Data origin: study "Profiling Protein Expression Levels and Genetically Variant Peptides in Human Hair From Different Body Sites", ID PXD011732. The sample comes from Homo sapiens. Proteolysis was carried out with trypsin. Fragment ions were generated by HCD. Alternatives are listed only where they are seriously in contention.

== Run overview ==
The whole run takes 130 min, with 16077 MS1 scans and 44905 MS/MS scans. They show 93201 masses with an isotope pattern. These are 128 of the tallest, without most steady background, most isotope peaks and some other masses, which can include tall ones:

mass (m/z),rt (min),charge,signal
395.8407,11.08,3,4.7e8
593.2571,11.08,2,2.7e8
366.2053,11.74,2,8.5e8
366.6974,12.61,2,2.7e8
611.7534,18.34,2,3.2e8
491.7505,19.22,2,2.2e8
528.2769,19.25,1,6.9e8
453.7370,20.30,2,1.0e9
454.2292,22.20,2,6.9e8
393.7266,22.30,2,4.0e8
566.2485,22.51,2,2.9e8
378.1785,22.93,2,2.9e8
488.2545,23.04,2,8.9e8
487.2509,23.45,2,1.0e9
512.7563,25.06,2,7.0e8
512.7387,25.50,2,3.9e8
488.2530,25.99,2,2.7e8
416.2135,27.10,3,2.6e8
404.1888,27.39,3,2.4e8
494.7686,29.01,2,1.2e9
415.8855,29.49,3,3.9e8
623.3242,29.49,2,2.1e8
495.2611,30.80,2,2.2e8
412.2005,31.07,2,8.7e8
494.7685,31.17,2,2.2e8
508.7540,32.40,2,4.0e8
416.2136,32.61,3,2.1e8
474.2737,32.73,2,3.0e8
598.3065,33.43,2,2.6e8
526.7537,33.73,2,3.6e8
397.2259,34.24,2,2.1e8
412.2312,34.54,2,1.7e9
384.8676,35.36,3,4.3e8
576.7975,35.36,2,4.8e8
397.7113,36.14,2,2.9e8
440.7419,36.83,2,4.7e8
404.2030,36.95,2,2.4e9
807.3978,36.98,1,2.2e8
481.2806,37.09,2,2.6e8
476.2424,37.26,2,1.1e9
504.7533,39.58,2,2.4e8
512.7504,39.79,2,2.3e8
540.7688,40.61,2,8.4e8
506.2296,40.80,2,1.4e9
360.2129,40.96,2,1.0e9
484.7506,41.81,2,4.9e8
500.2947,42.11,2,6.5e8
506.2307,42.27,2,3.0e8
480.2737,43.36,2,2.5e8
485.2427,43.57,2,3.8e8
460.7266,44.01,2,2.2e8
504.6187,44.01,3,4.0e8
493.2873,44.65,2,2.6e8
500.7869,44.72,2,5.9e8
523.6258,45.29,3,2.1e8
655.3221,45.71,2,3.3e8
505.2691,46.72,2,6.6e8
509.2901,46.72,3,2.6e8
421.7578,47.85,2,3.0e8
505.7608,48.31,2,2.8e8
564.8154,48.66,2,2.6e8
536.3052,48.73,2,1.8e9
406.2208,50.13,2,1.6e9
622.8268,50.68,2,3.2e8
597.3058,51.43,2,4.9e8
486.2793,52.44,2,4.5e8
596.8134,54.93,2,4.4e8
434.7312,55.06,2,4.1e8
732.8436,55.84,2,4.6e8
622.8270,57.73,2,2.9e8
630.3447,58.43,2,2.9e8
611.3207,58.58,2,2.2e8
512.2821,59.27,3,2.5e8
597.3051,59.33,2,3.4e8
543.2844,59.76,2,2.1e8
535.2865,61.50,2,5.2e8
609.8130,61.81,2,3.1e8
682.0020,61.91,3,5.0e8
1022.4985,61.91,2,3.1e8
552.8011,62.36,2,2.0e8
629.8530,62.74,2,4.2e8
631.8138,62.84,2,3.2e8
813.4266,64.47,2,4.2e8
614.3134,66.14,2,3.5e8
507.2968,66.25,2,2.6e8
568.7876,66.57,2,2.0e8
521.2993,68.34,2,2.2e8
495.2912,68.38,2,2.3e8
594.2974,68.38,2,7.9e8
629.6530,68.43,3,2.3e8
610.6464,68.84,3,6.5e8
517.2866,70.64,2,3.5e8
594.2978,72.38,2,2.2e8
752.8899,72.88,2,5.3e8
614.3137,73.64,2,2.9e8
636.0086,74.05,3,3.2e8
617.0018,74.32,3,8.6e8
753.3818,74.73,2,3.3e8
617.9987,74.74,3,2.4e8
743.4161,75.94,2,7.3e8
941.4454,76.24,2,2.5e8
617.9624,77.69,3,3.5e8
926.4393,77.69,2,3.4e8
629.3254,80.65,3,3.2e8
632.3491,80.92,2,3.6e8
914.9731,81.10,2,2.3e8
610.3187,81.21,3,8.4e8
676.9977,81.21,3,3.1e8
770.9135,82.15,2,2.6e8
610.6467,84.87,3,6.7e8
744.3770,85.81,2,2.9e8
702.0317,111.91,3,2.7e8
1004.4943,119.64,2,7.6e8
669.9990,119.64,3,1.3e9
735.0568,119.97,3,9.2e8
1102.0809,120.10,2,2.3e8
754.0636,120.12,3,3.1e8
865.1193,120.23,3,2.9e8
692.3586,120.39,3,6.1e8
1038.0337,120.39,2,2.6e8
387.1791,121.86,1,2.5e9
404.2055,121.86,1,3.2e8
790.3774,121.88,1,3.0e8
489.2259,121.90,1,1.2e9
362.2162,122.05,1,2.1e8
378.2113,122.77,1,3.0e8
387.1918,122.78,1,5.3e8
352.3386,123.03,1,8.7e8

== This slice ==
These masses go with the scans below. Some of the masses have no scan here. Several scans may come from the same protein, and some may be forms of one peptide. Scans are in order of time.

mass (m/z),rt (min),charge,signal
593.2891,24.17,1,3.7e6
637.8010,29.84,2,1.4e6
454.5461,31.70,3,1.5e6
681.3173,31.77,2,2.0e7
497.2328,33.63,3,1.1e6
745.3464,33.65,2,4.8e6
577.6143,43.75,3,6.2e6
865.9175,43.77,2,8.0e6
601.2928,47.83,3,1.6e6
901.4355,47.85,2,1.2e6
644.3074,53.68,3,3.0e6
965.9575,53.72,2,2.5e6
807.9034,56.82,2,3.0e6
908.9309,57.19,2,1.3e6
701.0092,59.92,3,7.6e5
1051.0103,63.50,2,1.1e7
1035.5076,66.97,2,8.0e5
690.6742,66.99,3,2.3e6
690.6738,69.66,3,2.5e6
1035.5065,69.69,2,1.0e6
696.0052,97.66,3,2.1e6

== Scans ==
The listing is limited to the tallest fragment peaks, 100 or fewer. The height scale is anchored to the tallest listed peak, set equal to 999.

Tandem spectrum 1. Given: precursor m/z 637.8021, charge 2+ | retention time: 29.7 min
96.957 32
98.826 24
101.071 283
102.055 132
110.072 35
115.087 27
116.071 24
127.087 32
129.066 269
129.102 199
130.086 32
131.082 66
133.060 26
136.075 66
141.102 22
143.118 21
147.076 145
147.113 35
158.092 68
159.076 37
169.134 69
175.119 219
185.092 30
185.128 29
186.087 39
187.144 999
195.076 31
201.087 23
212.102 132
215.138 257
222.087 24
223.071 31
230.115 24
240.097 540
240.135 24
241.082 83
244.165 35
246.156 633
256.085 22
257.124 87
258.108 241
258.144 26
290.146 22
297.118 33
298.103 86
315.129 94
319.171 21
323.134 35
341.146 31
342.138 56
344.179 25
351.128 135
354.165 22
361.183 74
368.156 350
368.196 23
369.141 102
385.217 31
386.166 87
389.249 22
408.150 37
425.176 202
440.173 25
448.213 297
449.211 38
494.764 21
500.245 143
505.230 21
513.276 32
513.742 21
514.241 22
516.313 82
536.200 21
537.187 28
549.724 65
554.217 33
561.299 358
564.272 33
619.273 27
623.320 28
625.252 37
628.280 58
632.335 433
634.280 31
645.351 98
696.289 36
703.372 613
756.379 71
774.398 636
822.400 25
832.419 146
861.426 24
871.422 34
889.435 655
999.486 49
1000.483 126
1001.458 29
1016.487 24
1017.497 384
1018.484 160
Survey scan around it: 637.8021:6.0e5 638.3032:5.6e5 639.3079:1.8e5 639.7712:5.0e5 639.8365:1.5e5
What each peak is: [(175.119, "y(1)"), (246.156, "y(2)"), (361.183, "y(3)"), (448.213, "y(4)"), (561.299, "y(5)"), (632.335, "y(6)"), (703.372, "y(7)"), (832.419, "y(8)"), (889.435, "y(9)"), (1017.497, "y(10)"), (258.108, "b(2)"), (386.166, "b(3)"), (158.092, "y(1)-NH3"), (871.422, "y(9)-H2O"), (999.486, "y(10)-H2O"), (500.245, "y(10)-H2O++"), (564.272, "y(11)-H2O++"), (240.097, "b(2)-H2O"), (241.082, "b(2)-NH3"), (368.156, "b(3)-H2O"), (369.141, "b(3)-NH3"), (425.176, "b(4)-H2O"), (554.217, "b(5)-H2O"), (625.252, "b(6)-H2O"), (696.289, "b(7)-H2O"), (102.055, "a(1)"), (230.115, "a(2)"), (185.128, "internal AL"), (186.087, "internal QG"), (201.087, "internal EA"), (257.124, "internal QQ"), (297.118, "internal QGE-H2O"), (315.129, "internal QGE"), (101.071, "imm(Q)")]
Putative IDs:
1. EQQGEAALSDAR: 0.99
Source protein: Keratin, type II cuticular Hb6 (KRT86, O43790) (or a close relative)

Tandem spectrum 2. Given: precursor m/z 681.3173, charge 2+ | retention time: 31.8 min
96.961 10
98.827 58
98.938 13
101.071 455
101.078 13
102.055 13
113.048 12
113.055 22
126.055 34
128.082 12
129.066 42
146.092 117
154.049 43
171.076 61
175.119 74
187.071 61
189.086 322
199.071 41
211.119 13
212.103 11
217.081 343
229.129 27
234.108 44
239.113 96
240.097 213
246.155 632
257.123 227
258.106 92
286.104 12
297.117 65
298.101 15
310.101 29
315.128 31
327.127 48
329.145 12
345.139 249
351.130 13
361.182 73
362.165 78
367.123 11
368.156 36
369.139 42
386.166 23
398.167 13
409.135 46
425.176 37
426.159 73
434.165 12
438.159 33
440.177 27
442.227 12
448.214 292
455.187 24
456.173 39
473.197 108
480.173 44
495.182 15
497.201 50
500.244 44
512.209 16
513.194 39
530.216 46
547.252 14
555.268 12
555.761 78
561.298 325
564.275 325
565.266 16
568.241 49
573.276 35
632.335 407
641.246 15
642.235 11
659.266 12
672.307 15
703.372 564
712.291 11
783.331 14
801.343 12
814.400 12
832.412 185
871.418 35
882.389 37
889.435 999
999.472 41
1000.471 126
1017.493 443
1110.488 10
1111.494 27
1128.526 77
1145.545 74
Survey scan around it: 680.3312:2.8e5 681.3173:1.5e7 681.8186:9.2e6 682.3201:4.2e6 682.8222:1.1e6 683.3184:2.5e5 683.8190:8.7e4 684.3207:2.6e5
Against scan 1, the neutral mass is about 87.03 Da heavier. Recurring here: scan 1's y(3), y(4), y(5), y(6), y(7), y(8), y(9) and y(10). Moved by the same mass: that scan's b(2) to 345.139 (b(3) here), b(3) to 473.197 (b(4) here).
What each peak is: [(175.119, "y(1)"), (246.155, "y(2)"), (361.182, "y(3)"), (448.214, "y(4)"), (561.298, "y(5)"), (632.335, "y(6)"), (703.372, "y(7)"), (832.412, "y(8)"), (889.435, "y(9)"), (1017.493, "y(10)"), (1145.545, "y(11)"), (573.276, "y(11)++"), (217.081, "b(2)"), (345.139, "b(3)"), (473.197, "b(4)"), (530.216, "b(5)"), (659.266, "b(6)"), (229.129, "y(2)-NH3"), (814.400, "y(8)-H2O"), (871.418, "y(9)-H2O"), (1000.471, "y(10)-NH3"), (500.244, "y(10)-H2O++"), (1128.526, "y(11)-NH3"), (564.275, "y(11)-H2O++"), (199.071, "b(2)-H2O"), (327.127, "b(3)-H2O"), (455.187, "b(4)-H2O"), (456.173, "b(4)-NH3"), (512.209, "b(5)-H2O"), (513.194, "b(5)-NH3"), (641.246, "b(6)-H2O"), (642.235, "b(6)-NH3"), (712.291, "b(7)-H2O"), (783.331, "b(8)-H2O"), (189.086, "a(2)"), (672.307, "precursor-H2O++"), (187.071, "internal GE"), (240.097, "internal EQ-H2O"), (257.123, "internal QQ"), (258.106, "internal EQ"), (297.117, "internal QGE-H2O"), (315.128, "internal QGE"), (329.145, "internal GEAA"), (368.156, "internal EQQ-H2O"), (386.166, "internal EQQ"), (101.071, "imm(Q)"), (102.055, "imm(E)")]
Putative IDs:
1. SEQQGEAALSDAR: 0.99
Source protein: Keratin, type II cuticular Hb6 (KRT86, O43790) (or a close relative)

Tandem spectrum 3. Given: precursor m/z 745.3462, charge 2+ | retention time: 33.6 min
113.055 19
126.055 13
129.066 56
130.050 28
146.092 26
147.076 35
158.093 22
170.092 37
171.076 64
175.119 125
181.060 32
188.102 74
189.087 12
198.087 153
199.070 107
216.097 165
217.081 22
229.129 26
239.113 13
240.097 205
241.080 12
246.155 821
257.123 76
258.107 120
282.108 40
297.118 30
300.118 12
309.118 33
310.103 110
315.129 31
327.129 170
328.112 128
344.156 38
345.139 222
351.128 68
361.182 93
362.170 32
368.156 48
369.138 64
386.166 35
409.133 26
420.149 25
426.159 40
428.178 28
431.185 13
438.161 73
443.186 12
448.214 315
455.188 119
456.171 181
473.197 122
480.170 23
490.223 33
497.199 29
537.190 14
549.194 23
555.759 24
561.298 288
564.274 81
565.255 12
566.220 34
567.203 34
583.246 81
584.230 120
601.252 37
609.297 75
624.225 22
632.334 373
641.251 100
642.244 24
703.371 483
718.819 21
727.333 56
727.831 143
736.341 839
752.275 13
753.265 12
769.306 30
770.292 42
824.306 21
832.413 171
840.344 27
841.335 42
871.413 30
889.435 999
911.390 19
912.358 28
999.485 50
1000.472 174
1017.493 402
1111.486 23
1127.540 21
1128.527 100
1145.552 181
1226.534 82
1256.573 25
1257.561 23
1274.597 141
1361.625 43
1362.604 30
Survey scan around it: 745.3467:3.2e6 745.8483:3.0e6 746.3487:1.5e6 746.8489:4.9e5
Relative to scan 2, this peptide measures about 128.06 Da heavier. The peaks in common include scan 2's y(4), y(5), y(6), y(7), y(8), y(9), y(10) and y(11). Shifted by that mass: that scan's b(2) to 345.139 (b(3) here), b(3) to 473.197 (b(4) here), b(4) to 601.252 (b(5) here).
What each peak is: [(175.119, "y(1)"), (246.155, "y(2)"), (361.182, "y(3)"), (448.214, "y(4)"), (561.298, "y(5)"), (632.334, "y(6)"), (703.371, "y(7)"), (832.413, "y(8)"), (889.435, "y(9)"), (1017.493, "y(10)"), (1145.552, "y(11)"), (1274.597, "y(12)"), (1361.625, "y(13)"), (216.097, "b(2)"), (345.139, "b(3)"), (473.197, "b(4)"), (601.252, "b(5)"), (158.093, "y(1)-NH3"), (229.129, "y(2)-NH3"), (344.156, "y(3)-NH3"), (431.185, "y(4)-NH3"), (999.485, "y(10)-H2O"), (1000.472, "y(10)-NH3"), (1127.540, "y(11)-H2O"), (1128.527, "y(11)-NH3"), (564.274, "y(11)-H2O++"), (1256.573, "y(12)-H2O"), (1257.561, "y(12)-NH3"), (198.087, "b(2)-H2O"), (199.070, "b(2)-NH3"), (327.129, "b(3)-H2O"), (328.112, "b(3)-NH3"), (455.188, "b(4)-H2O"), (456.171, "b(4)-NH3"), (583.246, "b(5)-H2O"), (584.230, "b(5)-NH3"), (641.251, "b(6)-NH3"), (769.306, "b(7)-H2O"), (770.292, "b(7)-NH3"), (840.344, "b(8)-H2O"), (841.335, "b(8)-NH3"), (911.390, "b(9)-H2O"), (1226.534, "b(12)-H2O"), (188.102, "a(2)"), (736.341, "precursor-H2O++"), (189.087, "internal SE-CO"), (217.081, "internal SE"), (240.097, "internal EQ-H2O"), (257.123, "internal QQ"), (258.107, "internal EQ"), (297.118, "internal QGE-H2O"), (315.129, "internal QGE"), (368.156, "internal EQQ-H2O"), (386.166, "internal EQQ"), (443.186, "internal EQQG")]
Putative IDs:
1. QSEQQGEAALSDAR: 0.99
Source protein: Keratin, type II cuticular Hb6 (KRT86, O43790) (or a close relative)

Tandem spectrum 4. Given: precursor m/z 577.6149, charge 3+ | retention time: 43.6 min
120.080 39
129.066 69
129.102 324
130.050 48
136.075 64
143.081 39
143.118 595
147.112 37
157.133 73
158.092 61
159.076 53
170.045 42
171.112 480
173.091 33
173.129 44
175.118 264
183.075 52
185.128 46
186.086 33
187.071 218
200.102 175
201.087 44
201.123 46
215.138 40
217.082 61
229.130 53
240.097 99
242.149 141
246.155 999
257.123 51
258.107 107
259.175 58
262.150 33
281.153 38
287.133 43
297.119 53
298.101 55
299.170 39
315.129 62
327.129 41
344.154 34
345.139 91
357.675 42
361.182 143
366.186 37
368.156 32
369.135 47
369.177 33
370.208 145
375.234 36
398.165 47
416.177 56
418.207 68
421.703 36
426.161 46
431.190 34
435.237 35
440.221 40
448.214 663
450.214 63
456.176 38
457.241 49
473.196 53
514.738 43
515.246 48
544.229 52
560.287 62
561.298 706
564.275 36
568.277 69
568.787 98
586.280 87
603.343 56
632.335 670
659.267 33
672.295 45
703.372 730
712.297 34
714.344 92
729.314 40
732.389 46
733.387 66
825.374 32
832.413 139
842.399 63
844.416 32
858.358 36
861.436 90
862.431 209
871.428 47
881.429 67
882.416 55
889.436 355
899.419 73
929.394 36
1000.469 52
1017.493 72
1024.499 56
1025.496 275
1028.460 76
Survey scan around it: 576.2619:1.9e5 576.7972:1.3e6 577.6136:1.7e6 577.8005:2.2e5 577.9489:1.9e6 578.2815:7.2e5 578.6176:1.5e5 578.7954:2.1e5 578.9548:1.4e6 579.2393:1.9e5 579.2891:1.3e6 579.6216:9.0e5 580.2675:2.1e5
Relative to scan 3, this peptide measures about 241.15 Da heavier. The peaks in common include scan 3's y(3), y(4), y(5), y(6), y(7), y(8), y(9) and y(10). Moved by the same mass: that scan's b(2) to 457.241 (b(5) here), b(3) to 586.280 (b(6) here), b(4) to 714.344 (b(7) here), b(5) to 842.399 (b(8) here).
What each peak is: [(175.118, "y(1)"), (246.155, "y(2)"), (361.182, "y(3)"), (448.214, "y(4)"), (561.298, "y(5)"), (281.153, "y(5)++"), (632.335, "y(6)"), (703.372, "y(7)"), (832.413, "y(8)"), (889.436, "y(9)"), (1017.493, "y(10)"), (171.112, "b(2)"), (242.149, "b(3)"), (370.208, "b(4)"), (457.241, "b(5)"), (586.280, "b(6)"), (714.344, "b(7)"), (842.399, "b(8)"), (899.419, "b(9)"), (1028.460, "b(10)"), (158.092, "y(1)-NH3"), (229.130, "y(2)-NH3"), (344.154, "y(3)-NH3"), (431.190, "y(4)-NH3"), (871.428, "y(9)-H2O"), (1000.469, "y(10)-NH3"), (564.275, "y(11)-H2O++"), (568.277, "b(6)-H2O"), (825.374, "b(8)-NH3"), (143.118, "a(2)"), (143.081, "internal AA"), (157.133, "internal AL-CO"), (159.076, "internal GE-CO"), (173.091, "internal EA-CO"), (173.129, "internal LS-CO"), (183.075, "internal EA-H2O"), (185.128, "internal AL"), (186.086, "internal QG"), (187.071, "internal GE"), (200.102, "internal AQ"), (201.087, "internal EA"), (201.123, "internal LS"), (217.082, "internal SE"), (240.097, "internal EQ-H2O"), (257.123, "internal QQ"), (258.107, "internal EQ"), (287.133, "internal AQS"), (297.119, "internal QGE-H2O"), (299.170, "internal VAQ"), (315.129, "internal QGE"), (327.129, "internal QSE-H2O"), (345.139, "internal QSE"), (416.177, "internal AQSE"), (473.196, "internal QSEQ")]
Putative IDs:
1. AVAQSEQQGEAALSDAR: 0.99
Source protein: Keratin, type II cuticular Hb6 (KRT86, O43790) (or a close relative)

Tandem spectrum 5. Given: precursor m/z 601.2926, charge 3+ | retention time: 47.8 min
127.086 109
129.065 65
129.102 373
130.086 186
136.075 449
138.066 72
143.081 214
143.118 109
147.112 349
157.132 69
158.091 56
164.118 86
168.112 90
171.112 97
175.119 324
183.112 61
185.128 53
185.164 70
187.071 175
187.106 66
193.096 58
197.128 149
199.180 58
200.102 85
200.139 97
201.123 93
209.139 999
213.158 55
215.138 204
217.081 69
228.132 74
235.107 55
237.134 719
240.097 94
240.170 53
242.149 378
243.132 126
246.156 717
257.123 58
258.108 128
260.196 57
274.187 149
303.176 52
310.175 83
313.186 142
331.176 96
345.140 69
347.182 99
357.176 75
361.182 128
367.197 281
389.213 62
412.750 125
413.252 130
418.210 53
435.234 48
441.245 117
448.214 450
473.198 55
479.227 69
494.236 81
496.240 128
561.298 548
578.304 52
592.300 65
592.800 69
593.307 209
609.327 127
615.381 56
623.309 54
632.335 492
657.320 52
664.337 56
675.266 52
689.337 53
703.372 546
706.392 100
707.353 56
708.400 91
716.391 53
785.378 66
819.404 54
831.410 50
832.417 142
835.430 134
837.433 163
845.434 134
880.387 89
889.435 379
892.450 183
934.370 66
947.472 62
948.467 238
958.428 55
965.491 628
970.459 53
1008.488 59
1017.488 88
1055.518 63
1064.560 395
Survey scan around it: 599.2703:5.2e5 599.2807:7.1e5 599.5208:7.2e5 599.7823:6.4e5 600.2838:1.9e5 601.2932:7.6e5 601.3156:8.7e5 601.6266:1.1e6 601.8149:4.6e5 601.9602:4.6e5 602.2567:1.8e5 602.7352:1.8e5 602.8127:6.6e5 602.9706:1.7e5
Compared with scan 4, the neutral mass is about 71.03 Da heavier. Recurring here: that scan's y(3), y(4), y(5), y(6), y(7), y(8), y(9) and y(10). Moved by the same mass: that scan's b(2) to 242.149 (b(3) here), b(3) to 313.186 (b(4) here), b(4) to 441.245 (b(5) here), b(6) to 657.320 (b(7) here), b(7) to 785.378 (b(8) here).
What each peak is: [(175.119, "y(1)"), (246.156, "y(2)"), (361.182, "y(3)"), (448.214, "y(4)"), (561.298, "y(5)"), (632.335, "y(6)"), (703.372, "y(7)"), (832.417, "y(8)"), (889.435, "y(9)"), (1017.488, "y(10)"), (143.081, "b(2)"), (242.149, "b(3)"), (313.186, "b(4)"), (441.245, "b(5)"), (657.320, "b(7)"), (785.378, "b(8)"), (970.459, "b(10)"), (158.091, "y(1)-NH3"), (413.252, "a(5)"), (240.097, "internal GEA-H2O"), (258.108, "internal GEA"), (345.140, "internal QSE"), (473.198, "internal QSEQ")]
Putative IDs:
1. AAVAQSEQQGEAALSDAR: 0.99
Source protein: Keratin, type II cuticular Hb6 (KRT86, O43790) (or a close relative)

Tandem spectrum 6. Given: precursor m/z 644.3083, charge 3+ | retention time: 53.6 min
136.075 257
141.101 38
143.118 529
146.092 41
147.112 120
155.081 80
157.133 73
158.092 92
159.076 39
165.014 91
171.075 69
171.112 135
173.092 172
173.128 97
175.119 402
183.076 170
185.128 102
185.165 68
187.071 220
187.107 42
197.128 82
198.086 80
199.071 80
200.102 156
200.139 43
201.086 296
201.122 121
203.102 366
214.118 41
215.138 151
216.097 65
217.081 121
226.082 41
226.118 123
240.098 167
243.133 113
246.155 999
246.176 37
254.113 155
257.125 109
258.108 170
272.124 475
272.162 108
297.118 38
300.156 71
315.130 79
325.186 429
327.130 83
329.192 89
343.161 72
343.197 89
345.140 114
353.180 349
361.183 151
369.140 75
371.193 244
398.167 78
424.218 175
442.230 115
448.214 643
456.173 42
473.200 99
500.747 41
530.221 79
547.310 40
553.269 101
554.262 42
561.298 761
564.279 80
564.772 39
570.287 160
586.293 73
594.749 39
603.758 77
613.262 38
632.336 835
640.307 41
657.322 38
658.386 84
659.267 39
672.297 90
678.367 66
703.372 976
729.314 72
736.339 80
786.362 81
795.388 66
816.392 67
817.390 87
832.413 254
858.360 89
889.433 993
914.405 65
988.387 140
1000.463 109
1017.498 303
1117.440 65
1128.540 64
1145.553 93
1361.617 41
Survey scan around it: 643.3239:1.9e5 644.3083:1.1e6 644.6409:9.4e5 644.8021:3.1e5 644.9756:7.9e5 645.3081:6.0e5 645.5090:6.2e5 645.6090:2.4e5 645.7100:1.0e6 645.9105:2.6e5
Compared with scan 5, this peptide measures about 129.05 Da heavier. Shared peaks include that scan's y(3), y(4), y(5), y(6), y(7), y(8), y(9) and y(10). Shifted by that mass: that scan's b(2) to 272.124 (b(3) here), b(3) to 371.193 (b(4) here), b(4) to 442.230 (b(5) here), b(5) to 570.287 (b(6) here), b(7) to 786.362 (b(8) here).
What each peak is: [(175.119, "y(1)"), (246.155, "y(2)"), (361.183, "y(3)"), (448.214, "y(4)"), (561.298, "y(5)"), (632.336, "y(6)"), (703.372, "y(7)"), (832.413, "y(8)"), (889.433, "y(9)"), (1017.498, "y(10)"), (1145.553, "y(11)"), (1361.617, "y(13)"), (201.086, "b(2)"), (272.124, "b(3)"), (371.193, "b(4)"), (442.230, "b(5)"), (570.287, "b(6)"), (657.322, "b(7)"), (786.362, "b(8)"), (158.092, "y(1)-NH3"), (216.097, "y(4)-NH3++"), (1000.463, "y(10)-NH3"), (564.279, "y(11)-H2O++"), (564.772, "y(11)-NH3++"), (736.339, "y(14)-H2O++"), (183.076, "b(2)-H2O"), (254.113, "b(3)-H2O"), (353.180, "b(4)-H2O"), (424.218, "b(5)-H2O"), (173.092, "a(2)"), (343.197, "a(4)"), (143.118, "internal AV-CO"), (157.133, "internal AL-CO"), (159.076, "internal GE-CO"), (171.112, "internal AV"), (173.128, "internal LS-CO"), (185.128, "internal AL"), (187.071, "internal GE"), (199.071, "internal SE-H2O"), (200.102, "internal AQ"), (201.122, "internal LS"), (217.081, "internal SE"), (240.098, "internal EQ-H2O"), (257.125, "internal QQ"), (258.108, "internal EQ"), (272.162, "internal ALS"), (297.118, "internal QGE-H2O"), (315.130, "internal QGE"), (327.130, "internal QSE-H2O"), (345.140, "internal QSE"), (473.200, "internal QSEQ")]
Putative IDs:
1. EAAVAQSEQQGEAALSDAR: 0.99
Source protein: Keratin, type II cuticular Hb6 (KRT86, O43790) (or a close relative)

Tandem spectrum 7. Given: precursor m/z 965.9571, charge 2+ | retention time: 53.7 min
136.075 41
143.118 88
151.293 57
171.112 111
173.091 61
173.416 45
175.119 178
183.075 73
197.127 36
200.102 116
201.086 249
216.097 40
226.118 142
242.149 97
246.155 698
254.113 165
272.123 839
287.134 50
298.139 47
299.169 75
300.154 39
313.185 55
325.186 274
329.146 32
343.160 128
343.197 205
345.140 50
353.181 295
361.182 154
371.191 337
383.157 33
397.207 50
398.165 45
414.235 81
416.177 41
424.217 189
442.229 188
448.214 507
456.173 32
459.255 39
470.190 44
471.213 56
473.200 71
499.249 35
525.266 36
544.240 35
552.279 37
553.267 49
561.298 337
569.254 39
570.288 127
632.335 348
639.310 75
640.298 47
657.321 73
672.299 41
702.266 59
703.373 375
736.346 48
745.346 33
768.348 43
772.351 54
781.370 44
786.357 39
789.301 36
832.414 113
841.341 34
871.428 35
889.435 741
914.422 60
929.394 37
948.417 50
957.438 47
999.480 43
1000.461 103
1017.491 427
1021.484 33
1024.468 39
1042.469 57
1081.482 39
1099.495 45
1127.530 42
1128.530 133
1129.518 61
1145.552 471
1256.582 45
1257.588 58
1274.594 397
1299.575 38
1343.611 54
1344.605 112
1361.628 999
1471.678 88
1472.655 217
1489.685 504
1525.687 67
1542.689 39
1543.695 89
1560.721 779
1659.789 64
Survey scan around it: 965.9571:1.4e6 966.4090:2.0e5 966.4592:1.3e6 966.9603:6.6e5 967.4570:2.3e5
Same neutral mass as scan 6, at another charge and at about the same time. Shared peaks include scan 6's y(5), y(6), y(7), y(8), y(9), y(10), y(11) and y(13).
What each peak is: [(175.119, "y(1)"), (246.155, "y(2)"), (361.182, "y(3)"), (448.214, "y(4)"), (561.298, "y(5)"), (632.335, "y(6)"), (703.373, "y(7)"), (832.414, "y(8)"), (889.435, "y(9)"), (1017.491, "y(10)"), (1145.552, "y(11)"), (1274.594, "y(12)"), (1361.628, "y(13)"), (1489.685, "y(14)"), (745.346, "y(14)++"), (1560.721, "y(15)"), (1659.789, "y(16)"), (201.086, "b(2)"), (272.123, "b(3)"), (371.191, "b(4)"), (442.229, "b(5)"), (570.288, "b(6)"), (657.321, "b(7)"), (786.357, "b(8)"), (914.422, "b(9)"), (1042.469, "b(10)"), (1099.495, "b(11)"), (1299.575, "b(13)"), (871.428, "y(9)-H2O"), (999.480, "y(10)-H2O"), (1000.461, "y(10)-NH3"), (1128.530, "y(11)-NH3"), (1256.582, "y(12)-H2O"), (1343.611, "y(13)-H2O"), (1344.605, "y(13)-NH3"), (1471.678, "y(14)-H2O"), (1472.655, "y(14)-NH3"), (736.346, "y(14)-H2O++"), (1543.695, "y(15)-NH3"), (772.351, "y(15)-NH3++"), (183.075, "b(2)-H2O"), (254.113, "b(3)-H2O"), (353.181, "b(4)-H2O"), (424.217, "b(5)-H2O"), (552.279, "b(6)-H2O"), (639.310, "b(7)-H2O"), (640.298, "b(7)-NH3"), (768.348, "b(8)-H2O"), (1024.468, "b(10)-H2O"), (1081.482, "b(11)-H2O"), (173.091, "a(2)"), (343.197, "a(4)"), (414.235, "a(5)"), (957.438, "precursor-NH3++"), (143.118, "internal AV-CO"), (171.112, "internal AV"), (200.102, "internal AQ"), (216.097, "internal QS"), (242.149, "internal AAV"), (287.134, "internal AQS"), (299.169, "internal VAQ"), (313.185, "internal AAVA"), (329.146, "internal GEAA"), (345.140, "internal QSE"), (416.177, "internal AQSE"), (473.200, "internal QSEQ"), (1257.588, "y(12)-H2O iso1")]
Putative IDs:
1. EAAVAQSEQQGEAALSDAR: 0.99
Source protein: Keratin, type II cuticular Hb6 (KRT86, O43790) (or a close relative)

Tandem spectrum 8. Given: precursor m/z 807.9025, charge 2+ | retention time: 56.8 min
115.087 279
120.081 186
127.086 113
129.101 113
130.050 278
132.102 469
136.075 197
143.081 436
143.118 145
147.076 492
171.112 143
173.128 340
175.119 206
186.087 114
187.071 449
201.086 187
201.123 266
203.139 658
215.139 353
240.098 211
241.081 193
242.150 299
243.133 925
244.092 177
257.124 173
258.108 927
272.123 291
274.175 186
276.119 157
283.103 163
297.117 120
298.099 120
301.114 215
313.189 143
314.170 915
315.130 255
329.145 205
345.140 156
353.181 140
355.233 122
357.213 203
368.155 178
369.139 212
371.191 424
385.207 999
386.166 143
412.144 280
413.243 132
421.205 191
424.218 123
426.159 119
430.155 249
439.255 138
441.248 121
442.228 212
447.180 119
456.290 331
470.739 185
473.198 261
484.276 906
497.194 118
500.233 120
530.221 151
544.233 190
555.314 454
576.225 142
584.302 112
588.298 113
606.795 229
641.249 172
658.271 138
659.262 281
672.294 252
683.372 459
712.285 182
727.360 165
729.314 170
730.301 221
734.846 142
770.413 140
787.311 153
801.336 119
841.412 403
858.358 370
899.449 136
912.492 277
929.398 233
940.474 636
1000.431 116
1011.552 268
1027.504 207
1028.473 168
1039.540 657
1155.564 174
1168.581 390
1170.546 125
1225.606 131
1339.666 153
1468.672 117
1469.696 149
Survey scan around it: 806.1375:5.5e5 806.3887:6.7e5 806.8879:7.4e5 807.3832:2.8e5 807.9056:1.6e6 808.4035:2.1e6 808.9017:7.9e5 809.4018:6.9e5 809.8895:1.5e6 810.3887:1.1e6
What each peak is: [(132.102, "y(1)"), (203.139, "y(2)"), (274.175, "y(3)"), (588.298, "y(6)"), (243.133, "b(2)"), (314.170, "b(3)"), (385.207, "b(4)"), (484.276, "b(5)"), (555.314, "b(6)"), (683.372, "b(7)"), (899.449, "b(9)"), (1027.504, "b(10)"), (1155.564, "b(11)"), (442.228, "y(5)-H2O"), (215.139, "a(2)"), (357.213, "a(4)"), (240.098, "internal GEA-H2O"), (242.150, "internal AAV"), (258.108, "internal GEA"), (272.123, "internal EAA"), (297.117, "internal QGE-H2O"), (313.189, "internal AAVA"), (315.130, "internal QGE"), (329.145, "internal GEAA"), (345.140, "internal QSE"), (368.155, "internal EQQ-H2O"), (371.191, "internal EAAV"), (386.166, "internal EQQ"), (473.198, "internal QSEQ")]
Putative IDs:
1. LEAAVAQSEQQGEAAL: 0.99
Source protein: Keratin, type II cuticular Hb6 (KRT86, O43790) (or a close relative)

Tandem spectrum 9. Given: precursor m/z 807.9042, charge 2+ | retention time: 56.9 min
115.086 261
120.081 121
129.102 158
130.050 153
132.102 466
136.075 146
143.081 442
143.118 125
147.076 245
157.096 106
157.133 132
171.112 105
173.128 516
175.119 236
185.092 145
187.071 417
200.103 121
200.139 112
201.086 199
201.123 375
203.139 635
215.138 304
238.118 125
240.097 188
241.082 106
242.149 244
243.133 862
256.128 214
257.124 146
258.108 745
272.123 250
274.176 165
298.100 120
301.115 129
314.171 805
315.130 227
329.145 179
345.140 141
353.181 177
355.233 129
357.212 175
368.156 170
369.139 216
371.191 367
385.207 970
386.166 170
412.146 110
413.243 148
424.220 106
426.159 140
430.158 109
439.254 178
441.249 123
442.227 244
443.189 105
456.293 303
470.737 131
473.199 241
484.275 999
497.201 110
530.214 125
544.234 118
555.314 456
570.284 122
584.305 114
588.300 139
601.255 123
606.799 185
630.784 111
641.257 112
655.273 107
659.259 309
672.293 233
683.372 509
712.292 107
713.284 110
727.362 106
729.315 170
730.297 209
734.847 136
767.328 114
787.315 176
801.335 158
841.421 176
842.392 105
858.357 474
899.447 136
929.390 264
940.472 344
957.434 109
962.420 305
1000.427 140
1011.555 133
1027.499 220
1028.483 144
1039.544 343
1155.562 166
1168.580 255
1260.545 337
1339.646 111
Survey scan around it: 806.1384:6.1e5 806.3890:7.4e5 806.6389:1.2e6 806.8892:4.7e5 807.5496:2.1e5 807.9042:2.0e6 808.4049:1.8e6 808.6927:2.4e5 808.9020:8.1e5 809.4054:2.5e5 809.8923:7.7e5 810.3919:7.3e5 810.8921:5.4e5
Same precursor as scan 8 and at about the same time. The peaks in common include scan 8's b(7), b(9), b(10), b(11), y(1), y(2), y(3) and y(6).
What each peak is: [(132.102, "y(1)"), (203.139, "y(2)"), (274.176, "y(3)"), (588.300, "y(6)"), (243.133, "b(2)"), (314.171, "b(3)"), (385.207, "b(4)"), (484.275, "b(5)"), (555.314, "b(6)"), (683.372, "b(7)"), (899.447, "b(9)"), (1027.499, "b(10)"), (1155.562, "b(11)"), (442.227, "y(5)-H2O"), (570.284, "y(6)-H2O"), (215.138, "a(2)"), (357.212, "a(4)"), (240.097, "internal GEA-H2O"), (242.149, "internal AAV"), (258.108, "internal GEA"), (272.123, "internal EAA"), (315.130, "internal QGE"), (329.145, "internal GEAA"), (345.140, "internal QSE"), (368.156, "internal EQQ-H2O"), (371.191, "internal EAAV"), (386.166, "internal EQQ"), (443.189, "internal EQQG"), (473.199, "internal QSEQ")]
Putative IDs:
1. LEAAVAQSEQQGEAAL: 0.99
Source protein: Keratin, type II cuticular Hb6 (KRT86, O43790) (or a close relative)

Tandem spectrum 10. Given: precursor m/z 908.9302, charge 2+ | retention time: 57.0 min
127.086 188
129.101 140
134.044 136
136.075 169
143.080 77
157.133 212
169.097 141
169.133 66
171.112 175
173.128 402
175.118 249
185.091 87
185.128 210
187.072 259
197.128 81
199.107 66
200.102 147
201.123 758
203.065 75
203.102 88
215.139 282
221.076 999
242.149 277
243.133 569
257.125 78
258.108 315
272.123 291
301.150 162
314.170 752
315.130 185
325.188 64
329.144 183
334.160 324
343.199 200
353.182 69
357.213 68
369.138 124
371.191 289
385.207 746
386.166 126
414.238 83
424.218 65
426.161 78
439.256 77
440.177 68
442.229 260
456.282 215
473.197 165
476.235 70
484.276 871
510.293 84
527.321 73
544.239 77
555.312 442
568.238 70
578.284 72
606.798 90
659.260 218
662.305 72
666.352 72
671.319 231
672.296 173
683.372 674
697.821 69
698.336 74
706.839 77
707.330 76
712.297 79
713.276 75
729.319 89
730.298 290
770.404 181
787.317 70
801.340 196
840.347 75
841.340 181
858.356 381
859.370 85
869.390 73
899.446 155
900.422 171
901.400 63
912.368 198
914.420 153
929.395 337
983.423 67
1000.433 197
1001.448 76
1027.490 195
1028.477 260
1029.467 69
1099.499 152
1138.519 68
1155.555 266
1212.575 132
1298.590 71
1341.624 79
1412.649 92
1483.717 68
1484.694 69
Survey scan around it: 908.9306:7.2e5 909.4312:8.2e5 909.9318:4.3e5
Compared with scan 9, this peptide measures about 202.05 Da heavier. Recurring here: scan 9's b(3), b(4), b(5), b(6), b(7), b(9), b(10) and b(11). Shifted by that mass: scan 9's y(1) to 334.160 (y(3) here), y(3) to 476.235 (y(5) here).
What each peak is: [(134.044, "y(1)"), (221.076, "y(2)"), (334.160, "y(3)"), (476.235, "y(5)"), (662.305, "y(7)"), (243.133, "b(2)"), (314.170, "b(3)"), (385.207, "b(4)"), (484.276, "b(5)"), (555.312, "b(6)"), (683.372, "b(7)"), (770.404, "b(8)"), (899.446, "b(9)"), (1027.490, "b(10)"), (1155.555, "b(11)"), (1212.575, "b(12)"), (1341.624, "b(13)"), (1412.649, "b(14)"), (1483.717, "b(15)"), (203.065, "y(2)-H2O"), (901.400, "y(9)-NH3"), (666.352, "b(7)-NH3"), (1138.519, "b(11)-NH3"), (215.139, "a(2)"), (357.213, "a(4)"), (456.282, "a(5)"), (527.321, "a(6)"), (900.422, "precursor-NH3++"), (242.149, "internal AAV"), (258.108, "internal GEA"), (272.123, "internal EAA"), (315.130, "internal QGE"), (329.144, "internal GEAA"), (343.199, "internal AALS"), (371.191, "internal EAAV"), (386.166, "internal EQQ"), (473.197, "internal QSEQ")]
Putative IDs:
1. LEAAVAQSEQQGEAALSD: 0.99
Source protein: Keratin, type II cuticular Hb6 (KRT86, O43790) (or a close relative)

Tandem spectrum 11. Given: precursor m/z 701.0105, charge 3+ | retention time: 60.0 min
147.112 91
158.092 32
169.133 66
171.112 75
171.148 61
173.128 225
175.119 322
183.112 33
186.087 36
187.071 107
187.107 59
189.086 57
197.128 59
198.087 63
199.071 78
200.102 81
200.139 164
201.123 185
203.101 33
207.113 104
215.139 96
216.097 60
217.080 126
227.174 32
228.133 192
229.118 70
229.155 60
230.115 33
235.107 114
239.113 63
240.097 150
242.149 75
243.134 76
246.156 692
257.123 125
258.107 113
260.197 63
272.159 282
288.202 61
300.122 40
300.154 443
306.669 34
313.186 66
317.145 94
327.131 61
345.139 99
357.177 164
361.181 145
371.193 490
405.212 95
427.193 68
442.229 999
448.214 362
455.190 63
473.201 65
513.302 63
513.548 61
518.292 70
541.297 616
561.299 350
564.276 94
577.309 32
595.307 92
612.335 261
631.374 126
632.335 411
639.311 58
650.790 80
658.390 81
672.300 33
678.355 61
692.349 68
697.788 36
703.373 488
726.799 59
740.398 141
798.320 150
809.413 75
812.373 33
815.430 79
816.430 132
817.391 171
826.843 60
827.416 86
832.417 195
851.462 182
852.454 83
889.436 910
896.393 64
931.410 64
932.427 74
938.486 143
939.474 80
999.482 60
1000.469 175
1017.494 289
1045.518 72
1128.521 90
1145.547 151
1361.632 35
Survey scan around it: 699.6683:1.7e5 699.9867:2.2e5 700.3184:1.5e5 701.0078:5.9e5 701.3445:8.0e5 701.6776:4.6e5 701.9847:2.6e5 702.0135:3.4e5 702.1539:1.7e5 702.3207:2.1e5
Against scan 6, this peptide measures about 170.11 Da heavier. Shared peaks include that scan's y(5), y(6), y(7), y(8), y(9), y(10), y(11) and y(13). Moved by the same mass: that scan's b(2) to 371.193 (b(3) here), b(3) to 442.229 (b(4) here), b(4) to 541.297 (b(5) here), b(5) to 612.335 (b(6) here), b(6) to 740.398 (b(7) here).
What each peak is: [(175.119, "y(1)"), (246.156, "y(2)"), (361.181, "y(3)"), (448.214, "y(4)"), (561.299, "y(5)"), (632.335, "y(6)"), (703.373, "y(7)"), (832.417, "y(8)"), (889.436, "y(9)"), (1017.494, "y(10)"), (1145.547, "y(11)"), (1361.632, "y(13)"), (171.112, "b(1)"), (300.154, "b(2)"), (371.193, "b(3)"), (442.229, "b(4)"), (541.297, "b(5)"), (612.335, "b(6)"), (740.398, "b(7)"), (827.416, "b(8)"), (158.092, "y(1)-NH3"), (216.097, "y(4)-NH3++"), (999.482, "y(10)-H2O"), (1000.469, "y(10)-NH3"), (1128.521, "y(11)-NH3"), (564.276, "y(11)-H2O++"), (809.413, "b(8)-H2O"), (272.159, "a(2)"), (513.302, "a(5)"), (173.128, "internal LS-CO"), (183.112, "internal LS-H2O"), (186.087, "internal QG"), (187.071, "internal GE"), (189.086, "internal SE-CO"), (199.071, "internal SE-H2O"), (200.102, "internal AQ"), (201.123, "internal LS"), (217.080, "internal SE"), (230.115, "internal EQ-CO"), (240.097, "internal EQ-H2O"), (242.149, "internal AAV"), (257.123, "internal QQ"), (258.107, "internal EQ"), (313.186, "internal AAVA"), (327.131, "internal QSE-H2O"), (345.139, "internal QSE"), (473.201, "internal QSEQ")]
Putative IDs:
1. (cam)-LEAAVAQSEQQGEAALSDAR: 0.90
Source protein: Keratin, type II cuticular Hb6 (KRT86, O43790) (or a close relative)

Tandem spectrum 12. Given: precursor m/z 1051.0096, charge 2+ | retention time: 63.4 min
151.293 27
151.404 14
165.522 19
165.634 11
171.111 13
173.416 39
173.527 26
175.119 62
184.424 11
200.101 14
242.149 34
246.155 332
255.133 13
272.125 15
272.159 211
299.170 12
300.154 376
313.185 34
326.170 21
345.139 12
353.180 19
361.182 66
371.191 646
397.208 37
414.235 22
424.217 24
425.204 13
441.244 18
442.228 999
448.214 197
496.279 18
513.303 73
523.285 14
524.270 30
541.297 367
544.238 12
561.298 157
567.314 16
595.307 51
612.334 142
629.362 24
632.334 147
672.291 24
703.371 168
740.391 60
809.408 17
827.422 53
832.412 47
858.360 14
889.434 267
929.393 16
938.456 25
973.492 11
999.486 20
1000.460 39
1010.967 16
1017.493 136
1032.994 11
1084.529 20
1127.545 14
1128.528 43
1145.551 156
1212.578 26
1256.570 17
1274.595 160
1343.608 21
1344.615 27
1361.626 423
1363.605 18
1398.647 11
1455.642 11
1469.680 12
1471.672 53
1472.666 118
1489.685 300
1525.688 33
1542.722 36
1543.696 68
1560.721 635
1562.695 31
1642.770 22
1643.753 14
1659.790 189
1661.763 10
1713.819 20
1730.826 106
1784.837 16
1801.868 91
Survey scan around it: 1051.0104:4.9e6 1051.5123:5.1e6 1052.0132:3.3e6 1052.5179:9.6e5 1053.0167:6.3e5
What each peak is: [(175.119, "y(1)"), (246.155, "y(2)"), (361.182, "y(3)"), (448.214, "y(4)"), (561.298, "y(5)"), (632.334, "y(6)"), (703.371, "y(7)"), (832.412, "y(8)"), (889.434, "y(9)"), (1017.493, "y(10)"), (1145.551, "y(11)"), (1274.595, "y(12)"), (1361.626, "y(13)"), (1489.685, "y(14)"), (1560.721, "y(15)"), (1659.790, "y(16)"), (1730.826, "y(17)"), (1801.868, "y(18)"), (171.111, "b(1)"), (300.154, "b(2)"), (371.191, "b(3)"), (442.228, "b(4)"), (541.297, "b(5)"), (612.334, "b(6)"), (740.391, "b(7)"), (827.422, "b(8)"), (1084.529, "b(10)"), (1212.578, "b(11)"), (1398.647, "b(13)"), (1469.680, "b(14)"), (999.486, "y(10)-H2O"), (1000.460, "y(10)-NH3"), (1127.545, "y(11)-H2O"), (1128.528, "y(11)-NH3"), (1343.608, "y(13)-H2O"), (1471.672, "y(14)-H2O"), (1472.666, "y(14)-NH3"), (1542.722, "y(15)-H2O"), (1543.696, "y(15)-NH3"), (1642.770, "y(16)-NH3"), (1784.837, "y(18)-NH3"), (353.180, "b(3)-H2O"), (424.217, "b(4)-H2O"), (523.285, "b(5)-H2O"), (809.408, "b(8)-H2O"), (938.456, "b(9)-H2O"), (272.159, "a(2)"), (414.235, "a(4)"), (513.303, "a(5)"), (200.101, "internal AQ"), (242.149, "internal AAV"), (272.125, "internal EAA"), (299.170, "internal VAQ"), (313.185, "internal AAVA"), (345.139, "internal QSE"), (1344.615, "y(13)-H2O iso1")]
Putative IDs:
1. (cam)-LEAAVAQSEQQGEAALSDAR: 0.40
2. LE(cam)AAVAQSEQQGEAALSDAR: 0.40
Source protein: Keratin, type II cuticular Hb6 (KRT86, O43790) (or a close relative), if the peptide is right

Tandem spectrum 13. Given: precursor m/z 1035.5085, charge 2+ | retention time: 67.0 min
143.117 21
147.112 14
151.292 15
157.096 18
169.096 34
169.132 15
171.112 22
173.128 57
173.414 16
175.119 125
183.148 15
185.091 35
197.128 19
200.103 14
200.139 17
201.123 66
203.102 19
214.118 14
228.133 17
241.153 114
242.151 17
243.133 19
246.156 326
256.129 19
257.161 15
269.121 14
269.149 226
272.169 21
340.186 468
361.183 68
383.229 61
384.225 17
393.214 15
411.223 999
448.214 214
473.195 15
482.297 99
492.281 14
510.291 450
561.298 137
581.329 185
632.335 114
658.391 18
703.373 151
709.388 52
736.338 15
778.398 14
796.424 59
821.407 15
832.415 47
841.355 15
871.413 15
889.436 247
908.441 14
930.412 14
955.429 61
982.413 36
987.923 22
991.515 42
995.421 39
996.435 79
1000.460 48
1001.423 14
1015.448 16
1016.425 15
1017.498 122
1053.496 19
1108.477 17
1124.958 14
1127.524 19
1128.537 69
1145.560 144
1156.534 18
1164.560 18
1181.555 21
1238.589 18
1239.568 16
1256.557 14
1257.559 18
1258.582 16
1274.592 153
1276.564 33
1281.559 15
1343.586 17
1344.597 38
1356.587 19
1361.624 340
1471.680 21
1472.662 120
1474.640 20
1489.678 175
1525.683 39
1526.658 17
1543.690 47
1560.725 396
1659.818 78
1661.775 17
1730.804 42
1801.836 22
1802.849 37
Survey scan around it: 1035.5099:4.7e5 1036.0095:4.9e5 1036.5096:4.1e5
Relative to scan 11, this peptide measures about 31.01 Da lighter. Recurring here: that scan's y(5), y(6), y(7), y(8), y(9), y(10), y(11) and y(13). Moved by the same mass: scan 11's b(2) to 269.149, b(3) to 340.186, b(4) to 411.223, b(5) to 510.291, b(6) to 581.329.
What each peak is: [(175.119, "y(1)"), (246.156, "y(2)"), (361.183, "y(3)"), (448.214, "y(4)"), (561.298, "y(5)"), (632.335, "y(6)"), (703.373, "y(7)"), (832.415, "y(8)"), (889.436, "y(9)"), (1017.498, "y(10)"), (1145.560, "y(11)"), (1274.592, "y(12)"), (1361.624, "y(13)"), (1489.678, "y(14)"), (1560.725, "y(15)"), (269.149, "b(2)"), (340.186, "b(3)"), (411.223, "b(4)"), (510.291, "b(5)"), (581.329, "b(6)"), (709.388, "b(7)"), (796.424, "b(8)"), (1238.589, "b(12)"), (1000.460, "y(10)-NH3"), (1257.559, "y(12)-NH3"), (1344.597, "y(13)-NH3"), (1471.680, "y(14)-H2O"), (1472.662, "y(14)-NH3"), (736.338, "y(14)-H2O++"), (1543.690, "y(15)-NH3"), (393.214, "b(4)-H2O"), (492.281, "b(5)-H2O"), (908.441, "b(9)-NH3"), (1164.560, "b(11)-NH3"), (241.153, "a(2)"), (383.229, "a(4)"), (482.297, "a(5)"), (143.117, "internal AV-CO"), (171.112, "internal AV"), (173.128, "internal LS-CO"), (200.103, "internal AQ"), (201.123, "internal LS"), (242.151, "internal AAV"), (473.195, "internal QSEQ")]
Putative IDs:
1. (+26)-LEAAVAQSEQQGEAALSDAR: 0.90
Source protein: Keratin, type II cuticular Hb6 (KRT86, O43790) (or a close relative)

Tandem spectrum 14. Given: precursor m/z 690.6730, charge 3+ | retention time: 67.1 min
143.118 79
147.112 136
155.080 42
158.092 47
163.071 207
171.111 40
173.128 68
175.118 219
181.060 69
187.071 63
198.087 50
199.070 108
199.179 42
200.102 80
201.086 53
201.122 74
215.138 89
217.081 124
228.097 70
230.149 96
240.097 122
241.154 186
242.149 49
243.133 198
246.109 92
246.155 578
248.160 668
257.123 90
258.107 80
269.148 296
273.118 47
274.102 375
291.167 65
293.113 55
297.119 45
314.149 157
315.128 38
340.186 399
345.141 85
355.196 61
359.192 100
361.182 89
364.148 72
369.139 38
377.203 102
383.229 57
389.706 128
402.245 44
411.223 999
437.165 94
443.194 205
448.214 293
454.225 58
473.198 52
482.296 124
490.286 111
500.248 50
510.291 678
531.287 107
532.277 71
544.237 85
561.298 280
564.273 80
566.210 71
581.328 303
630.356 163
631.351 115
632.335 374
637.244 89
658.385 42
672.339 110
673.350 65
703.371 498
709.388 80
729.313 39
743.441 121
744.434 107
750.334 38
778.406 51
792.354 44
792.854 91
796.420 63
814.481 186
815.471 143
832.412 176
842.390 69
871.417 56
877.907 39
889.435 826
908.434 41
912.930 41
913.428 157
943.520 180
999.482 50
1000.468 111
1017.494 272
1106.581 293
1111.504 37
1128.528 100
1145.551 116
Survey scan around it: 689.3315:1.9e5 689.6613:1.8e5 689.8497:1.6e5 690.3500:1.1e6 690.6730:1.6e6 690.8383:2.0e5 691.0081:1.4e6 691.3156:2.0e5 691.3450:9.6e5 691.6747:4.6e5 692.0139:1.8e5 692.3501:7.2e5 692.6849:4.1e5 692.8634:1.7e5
Same neutral mass as scan 13, in a different charge state and at about the same time. The peaks in common include that scan's y(4), y(5), y(6), y(7), y(8), y(9), y(10) and y(11).
What each peak is: [(175.118, "y(1)"), (246.155, "y(2)"), (361.182, "y(3)"), (448.214, "y(4)"), (561.298, "y(5)"), (632.335, "y(6)"), (703.371, "y(7)"), (832.412, "y(8)"), (889.435, "y(9)"), (1017.494, "y(10)"), (1145.551, "y(11)"), (269.148, "b(2)"), (340.186, "b(3)"), (411.223, "b(4)"), (510.291, "b(5)"), (581.328, "b(6)"), (709.388, "b(7)"), (796.420, "b(8)"), (158.092, "y(1)-NH3"), (871.417, "y(9)-H2O"), (999.482, "y(10)-H2O"), (1000.468, "y(10)-NH3"), (500.248, "y(10)-H2O++"), (1128.528, "y(11)-NH3"), (564.273, "y(11)-H2O++"), (778.406, "b(8)-H2O"), (908.434, "b(9)-NH3"), (241.154, "a(2)"), (383.229, "a(4)"), (482.296, "a(5)"), (143.118, "internal AV-CO"), (171.111, "internal AV"), (173.128, "internal LS-CO"), (187.071, "internal GE"), (199.070, "internal SE-H2O"), (200.102, "internal AQ"), (201.086, "internal EA"), (201.122, "internal LS"), (217.081, "internal SE"), (240.097, "internal EQ-H2O"), (242.149, "internal AAV"), (257.123, "internal QQ"), (258.107, "internal EQ"), (274.102, "internal SDA"), (297.119, "internal QGE-H2O"), (315.128, "internal QGE"), (345.141, "internal QSE"), (473.198, "internal QSEQ")]
Putative IDs:
1. (+26)-LEAAVAQSEQQGEAALSDAR: 0.90
Source protein: Keratin, type II cuticular Hb6 (KRT86, O43790) (or a close relative)

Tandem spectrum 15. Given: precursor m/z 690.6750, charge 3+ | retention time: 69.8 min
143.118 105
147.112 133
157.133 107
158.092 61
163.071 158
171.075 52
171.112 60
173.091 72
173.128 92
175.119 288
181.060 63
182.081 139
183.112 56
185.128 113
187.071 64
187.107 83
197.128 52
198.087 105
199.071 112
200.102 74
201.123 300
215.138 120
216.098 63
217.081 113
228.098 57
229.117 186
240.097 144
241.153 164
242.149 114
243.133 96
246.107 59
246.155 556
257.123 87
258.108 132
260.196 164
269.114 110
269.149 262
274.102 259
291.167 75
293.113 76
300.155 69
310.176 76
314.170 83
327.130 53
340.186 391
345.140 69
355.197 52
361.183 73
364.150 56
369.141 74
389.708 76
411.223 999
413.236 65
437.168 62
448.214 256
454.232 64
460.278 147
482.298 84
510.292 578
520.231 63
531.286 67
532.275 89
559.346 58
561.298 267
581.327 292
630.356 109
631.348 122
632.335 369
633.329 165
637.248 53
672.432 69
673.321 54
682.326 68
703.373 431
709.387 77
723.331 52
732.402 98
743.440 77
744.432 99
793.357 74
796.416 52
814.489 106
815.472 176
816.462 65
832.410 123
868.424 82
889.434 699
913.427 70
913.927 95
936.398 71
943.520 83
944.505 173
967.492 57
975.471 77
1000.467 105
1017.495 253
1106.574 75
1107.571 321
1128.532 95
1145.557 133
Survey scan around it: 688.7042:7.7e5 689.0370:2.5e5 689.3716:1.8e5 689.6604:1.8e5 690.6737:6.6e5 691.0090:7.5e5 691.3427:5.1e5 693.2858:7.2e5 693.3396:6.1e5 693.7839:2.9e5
Same neutral mass as scan 13, at another charge, but 3 min later. Shared peaks include that scan's y(4), y(5), y(6), y(7), y(8), y(9), y(10) and y(11).
What each peak is: [(175.119, "y(1)"), (246.155, "y(2)"), (361.183, "y(3)"), (448.214, "y(4)"), (561.298, "y(5)"), (632.335, "y(6)"), (703.373, "y(7)"), (832.410, "y(8)"), (889.434, "y(9)"), (1017.495, "y(10)"), (1145.557, "y(11)"), (269.149, "b(2)"), (340.186, "b(3)"), (411.223, "b(4)"), (510.292, "b(5)"), (581.327, "b(6)"), (709.387, "b(7)"), (796.416, "b(8)"), (158.092, "y(1)-NH3"), (216.098, "y(4)-NH3++"), (1000.467, "y(10)-NH3"), (1128.532, "y(11)-NH3"), (241.153, "a(2)"), (482.298, "a(5)"), (143.118, "internal AV-CO"), (157.133, "internal AL-CO"), (171.112, "internal AV"), (173.128, "internal LS-CO"), (183.112, "internal LS-H2O"), (185.128, "internal AL"), (187.071, "internal GE"), (199.071, "internal SE-H2O"), (200.102, "internal AQ"), (201.123, "internal LS"), (217.081, "internal SE"), (240.097, "internal EQ-H2O"), (242.149, "internal AAV"), (257.123, "internal QQ"), (258.108, "internal EQ"), (274.102, "internal SDA"), (327.130, "internal QSE-H2O"), (345.140, "internal QSE")]
Putative IDs:
1. (+26)-LEAAVAQSEQQGEAALSDAR: 0.90
Source protein: Keratin, type II cuticular Hb6 (KRT86, O43790) (or a close relative)

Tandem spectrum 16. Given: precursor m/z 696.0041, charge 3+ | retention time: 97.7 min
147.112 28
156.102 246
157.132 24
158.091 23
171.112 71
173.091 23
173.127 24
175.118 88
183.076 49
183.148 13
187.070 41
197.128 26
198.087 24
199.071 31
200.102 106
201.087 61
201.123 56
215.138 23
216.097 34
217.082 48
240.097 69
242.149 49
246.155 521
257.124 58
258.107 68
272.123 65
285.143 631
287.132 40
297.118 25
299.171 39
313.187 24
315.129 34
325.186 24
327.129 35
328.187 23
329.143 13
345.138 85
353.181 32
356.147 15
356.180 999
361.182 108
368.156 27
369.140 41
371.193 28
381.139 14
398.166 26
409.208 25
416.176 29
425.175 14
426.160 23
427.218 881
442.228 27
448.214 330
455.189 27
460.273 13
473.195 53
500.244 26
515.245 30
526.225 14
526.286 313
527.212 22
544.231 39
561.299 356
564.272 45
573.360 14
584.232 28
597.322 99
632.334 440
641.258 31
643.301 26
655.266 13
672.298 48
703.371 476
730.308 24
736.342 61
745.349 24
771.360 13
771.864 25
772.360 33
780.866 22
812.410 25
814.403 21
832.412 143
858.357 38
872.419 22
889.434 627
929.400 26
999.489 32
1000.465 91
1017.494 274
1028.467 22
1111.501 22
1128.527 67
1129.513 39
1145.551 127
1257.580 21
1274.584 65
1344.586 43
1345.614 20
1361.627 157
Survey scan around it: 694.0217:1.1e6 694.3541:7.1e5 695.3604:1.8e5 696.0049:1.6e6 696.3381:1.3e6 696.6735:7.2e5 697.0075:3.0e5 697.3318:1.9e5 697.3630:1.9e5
Relative to scan 11, the neutral mass is about 15.02 Da lighter. Shared peaks include scan 11's y(5), y(6), y(7), y(8), y(9), y(10), y(11) and y(13). Moved by the same mass: that scan's b(2) to 285.143, b(3) to 356.180, b(4) to 427.218, b(5) to 526.286, b(6) to 597.322.
What each peak is: [(175.118, "y(1)"), (246.155, "y(2)"), (361.182, "y(3)"), (448.214, "y(4)"), (561.299, "y(5)"), (632.334, "y(6)"), (703.371, "y(7)"), (832.412, "y(8)"), (889.434, "y(9)"), (1017.494, "y(10)"), (1145.551, "y(11)"), (1274.584, "y(12)"), (1361.627, "y(13)"), (745.349, "y(14)++"), (780.866, "y(15)++"), (156.102, "b(1)"), (285.143, "b(2)"), (356.180, "b(3)"), (427.218, "b(4)"), (526.286, "b(5)"), (597.322, "b(6)"), (812.410, "b(8)"), (158.091, "y(1)-NH3"), (216.097, "y(4)-NH3++"), (814.403, "y(8)-H2O"), (999.489, "y(10)-H2O"), (1000.465, "y(10)-NH3"), (500.244, "y(10)-H2O++"), (1128.527, "y(11)-NH3"), (564.272, "y(11)-H2O++"), (1344.586, "y(13)-NH3"), (736.342, "y(14)-H2O++"), (771.864, "y(15)-H2O++"), (409.208, "b(4)-H2O"), (328.187, "a(3)"), (171.112, "internal AV"), (173.091, "internal EA-CO"), (173.127, "internal LS-CO"), (183.076, "internal EA-H2O"), (187.070, "internal GE"), (199.071, "internal SE-H2O"), (200.102, "internal AQ"), (201.087, "internal EA"), (201.123, "internal LS"), (217.082, "internal SE"), (240.097, "internal EQ-H2O"), (242.149, "internal AAV"), (257.124, "internal QQ"), (258.107, "internal EQ"), (272.123, "internal EAA"), (287.132, "internal AQS"), (297.118, "internal QGE-H2O"), (299.171, "internal VAQ"), (313.187, "internal AAVA"), (315.129, "internal QGE"), (327.129, "internal QSE-H2O"), (329.143, "internal GEAA"), (345.138, "internal QSE"), (371.193, "internal EAAV"), (416.176, "internal AQSE"), (473.195, "internal QSEQ"), (772.360, "y(15)-H2O++ iso1")]
Putative IDs:
1. (ac)-LEAAVAQSEQQGEAALSDAR: 0.90
Source protein: Keratin, type II cuticular Hb6 (KRT86, O43790) (or a close relative)

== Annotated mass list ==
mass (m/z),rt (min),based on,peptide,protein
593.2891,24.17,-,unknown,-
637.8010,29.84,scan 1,EQQGEAALSDAR,KRT86 (or a close relative)
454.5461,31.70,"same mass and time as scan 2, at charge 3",SEQQGEAALSDAR,KRT86 (or a close relative)
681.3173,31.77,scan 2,SEQQGEAALSDAR,KRT86 (or a close relative)
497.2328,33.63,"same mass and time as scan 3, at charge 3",QSEQQGEAALSDAR,KRT86 (or a close relative)
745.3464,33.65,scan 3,QSEQQGEAALSDAR,KRT86 (or a close relative)
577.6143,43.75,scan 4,AVAQSEQQGEAALSDAR,KRT86 (or a close relative)
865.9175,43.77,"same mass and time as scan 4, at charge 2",AVAQSEQQGEAALSDAR,KRT86 (or a close relative)
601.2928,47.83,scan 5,AAVAQSEQQGEAALSDAR,KRT86 (or a close relative)
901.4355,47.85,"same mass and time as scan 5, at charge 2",AAVAQSEQQGEAALSDAR,KRT86 (or a close relative)
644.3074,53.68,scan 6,EAAVAQSEQQGEAALSDAR,KRT86 (or a close relative)
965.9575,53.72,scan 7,EAAVAQSEQQGEAALSDAR,KRT86 (or a close relative)
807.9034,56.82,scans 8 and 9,LEAAVAQSEQQGEAAL,KRT86 (or a close relative)
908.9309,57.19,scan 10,LEAAVAQSEQQGEAALSD,KRT86 (or a close relative)
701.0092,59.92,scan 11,(cam)-LEAAVAQSEQQGEAALSDAR,KRT86 (or a close relative)
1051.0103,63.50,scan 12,(cam)-LEAAVAQSEQQGEAALSDAR (only a guess),"KRT86 (or a close relative), if the peptide is right"
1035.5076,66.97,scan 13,(+26)-LEAAVAQSEQQGEAALSDAR,KRT86 (or a close relative)
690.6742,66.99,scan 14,(+26)-LEAAVAQSEQQGEAALSDAR,KRT86 (or a close relative)
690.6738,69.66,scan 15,(+26)-LEAAVAQSEQQGEAALSDAR,KRT86 (or a close relative)
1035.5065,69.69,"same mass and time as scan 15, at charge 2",(+26)-LEAAVAQSEQQGEAALSDAR,KRT86 (or a close relative)
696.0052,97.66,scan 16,(ac)-LEAAVAQSEQQGEAALSDAR,KRT86 (or a close relative)

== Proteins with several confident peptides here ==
- Scans 1, 2, 3, 4, 5, 6, 7, 8, 9, 10, 11, 13, 14, 15 and 16: 9 peptides of Keratin, type II cuticular Hb6 (KRT86, O43790). These scans cover residues 346-365 of its 486 residues. Each could also come from a close relative. Scan 12 may belong here too.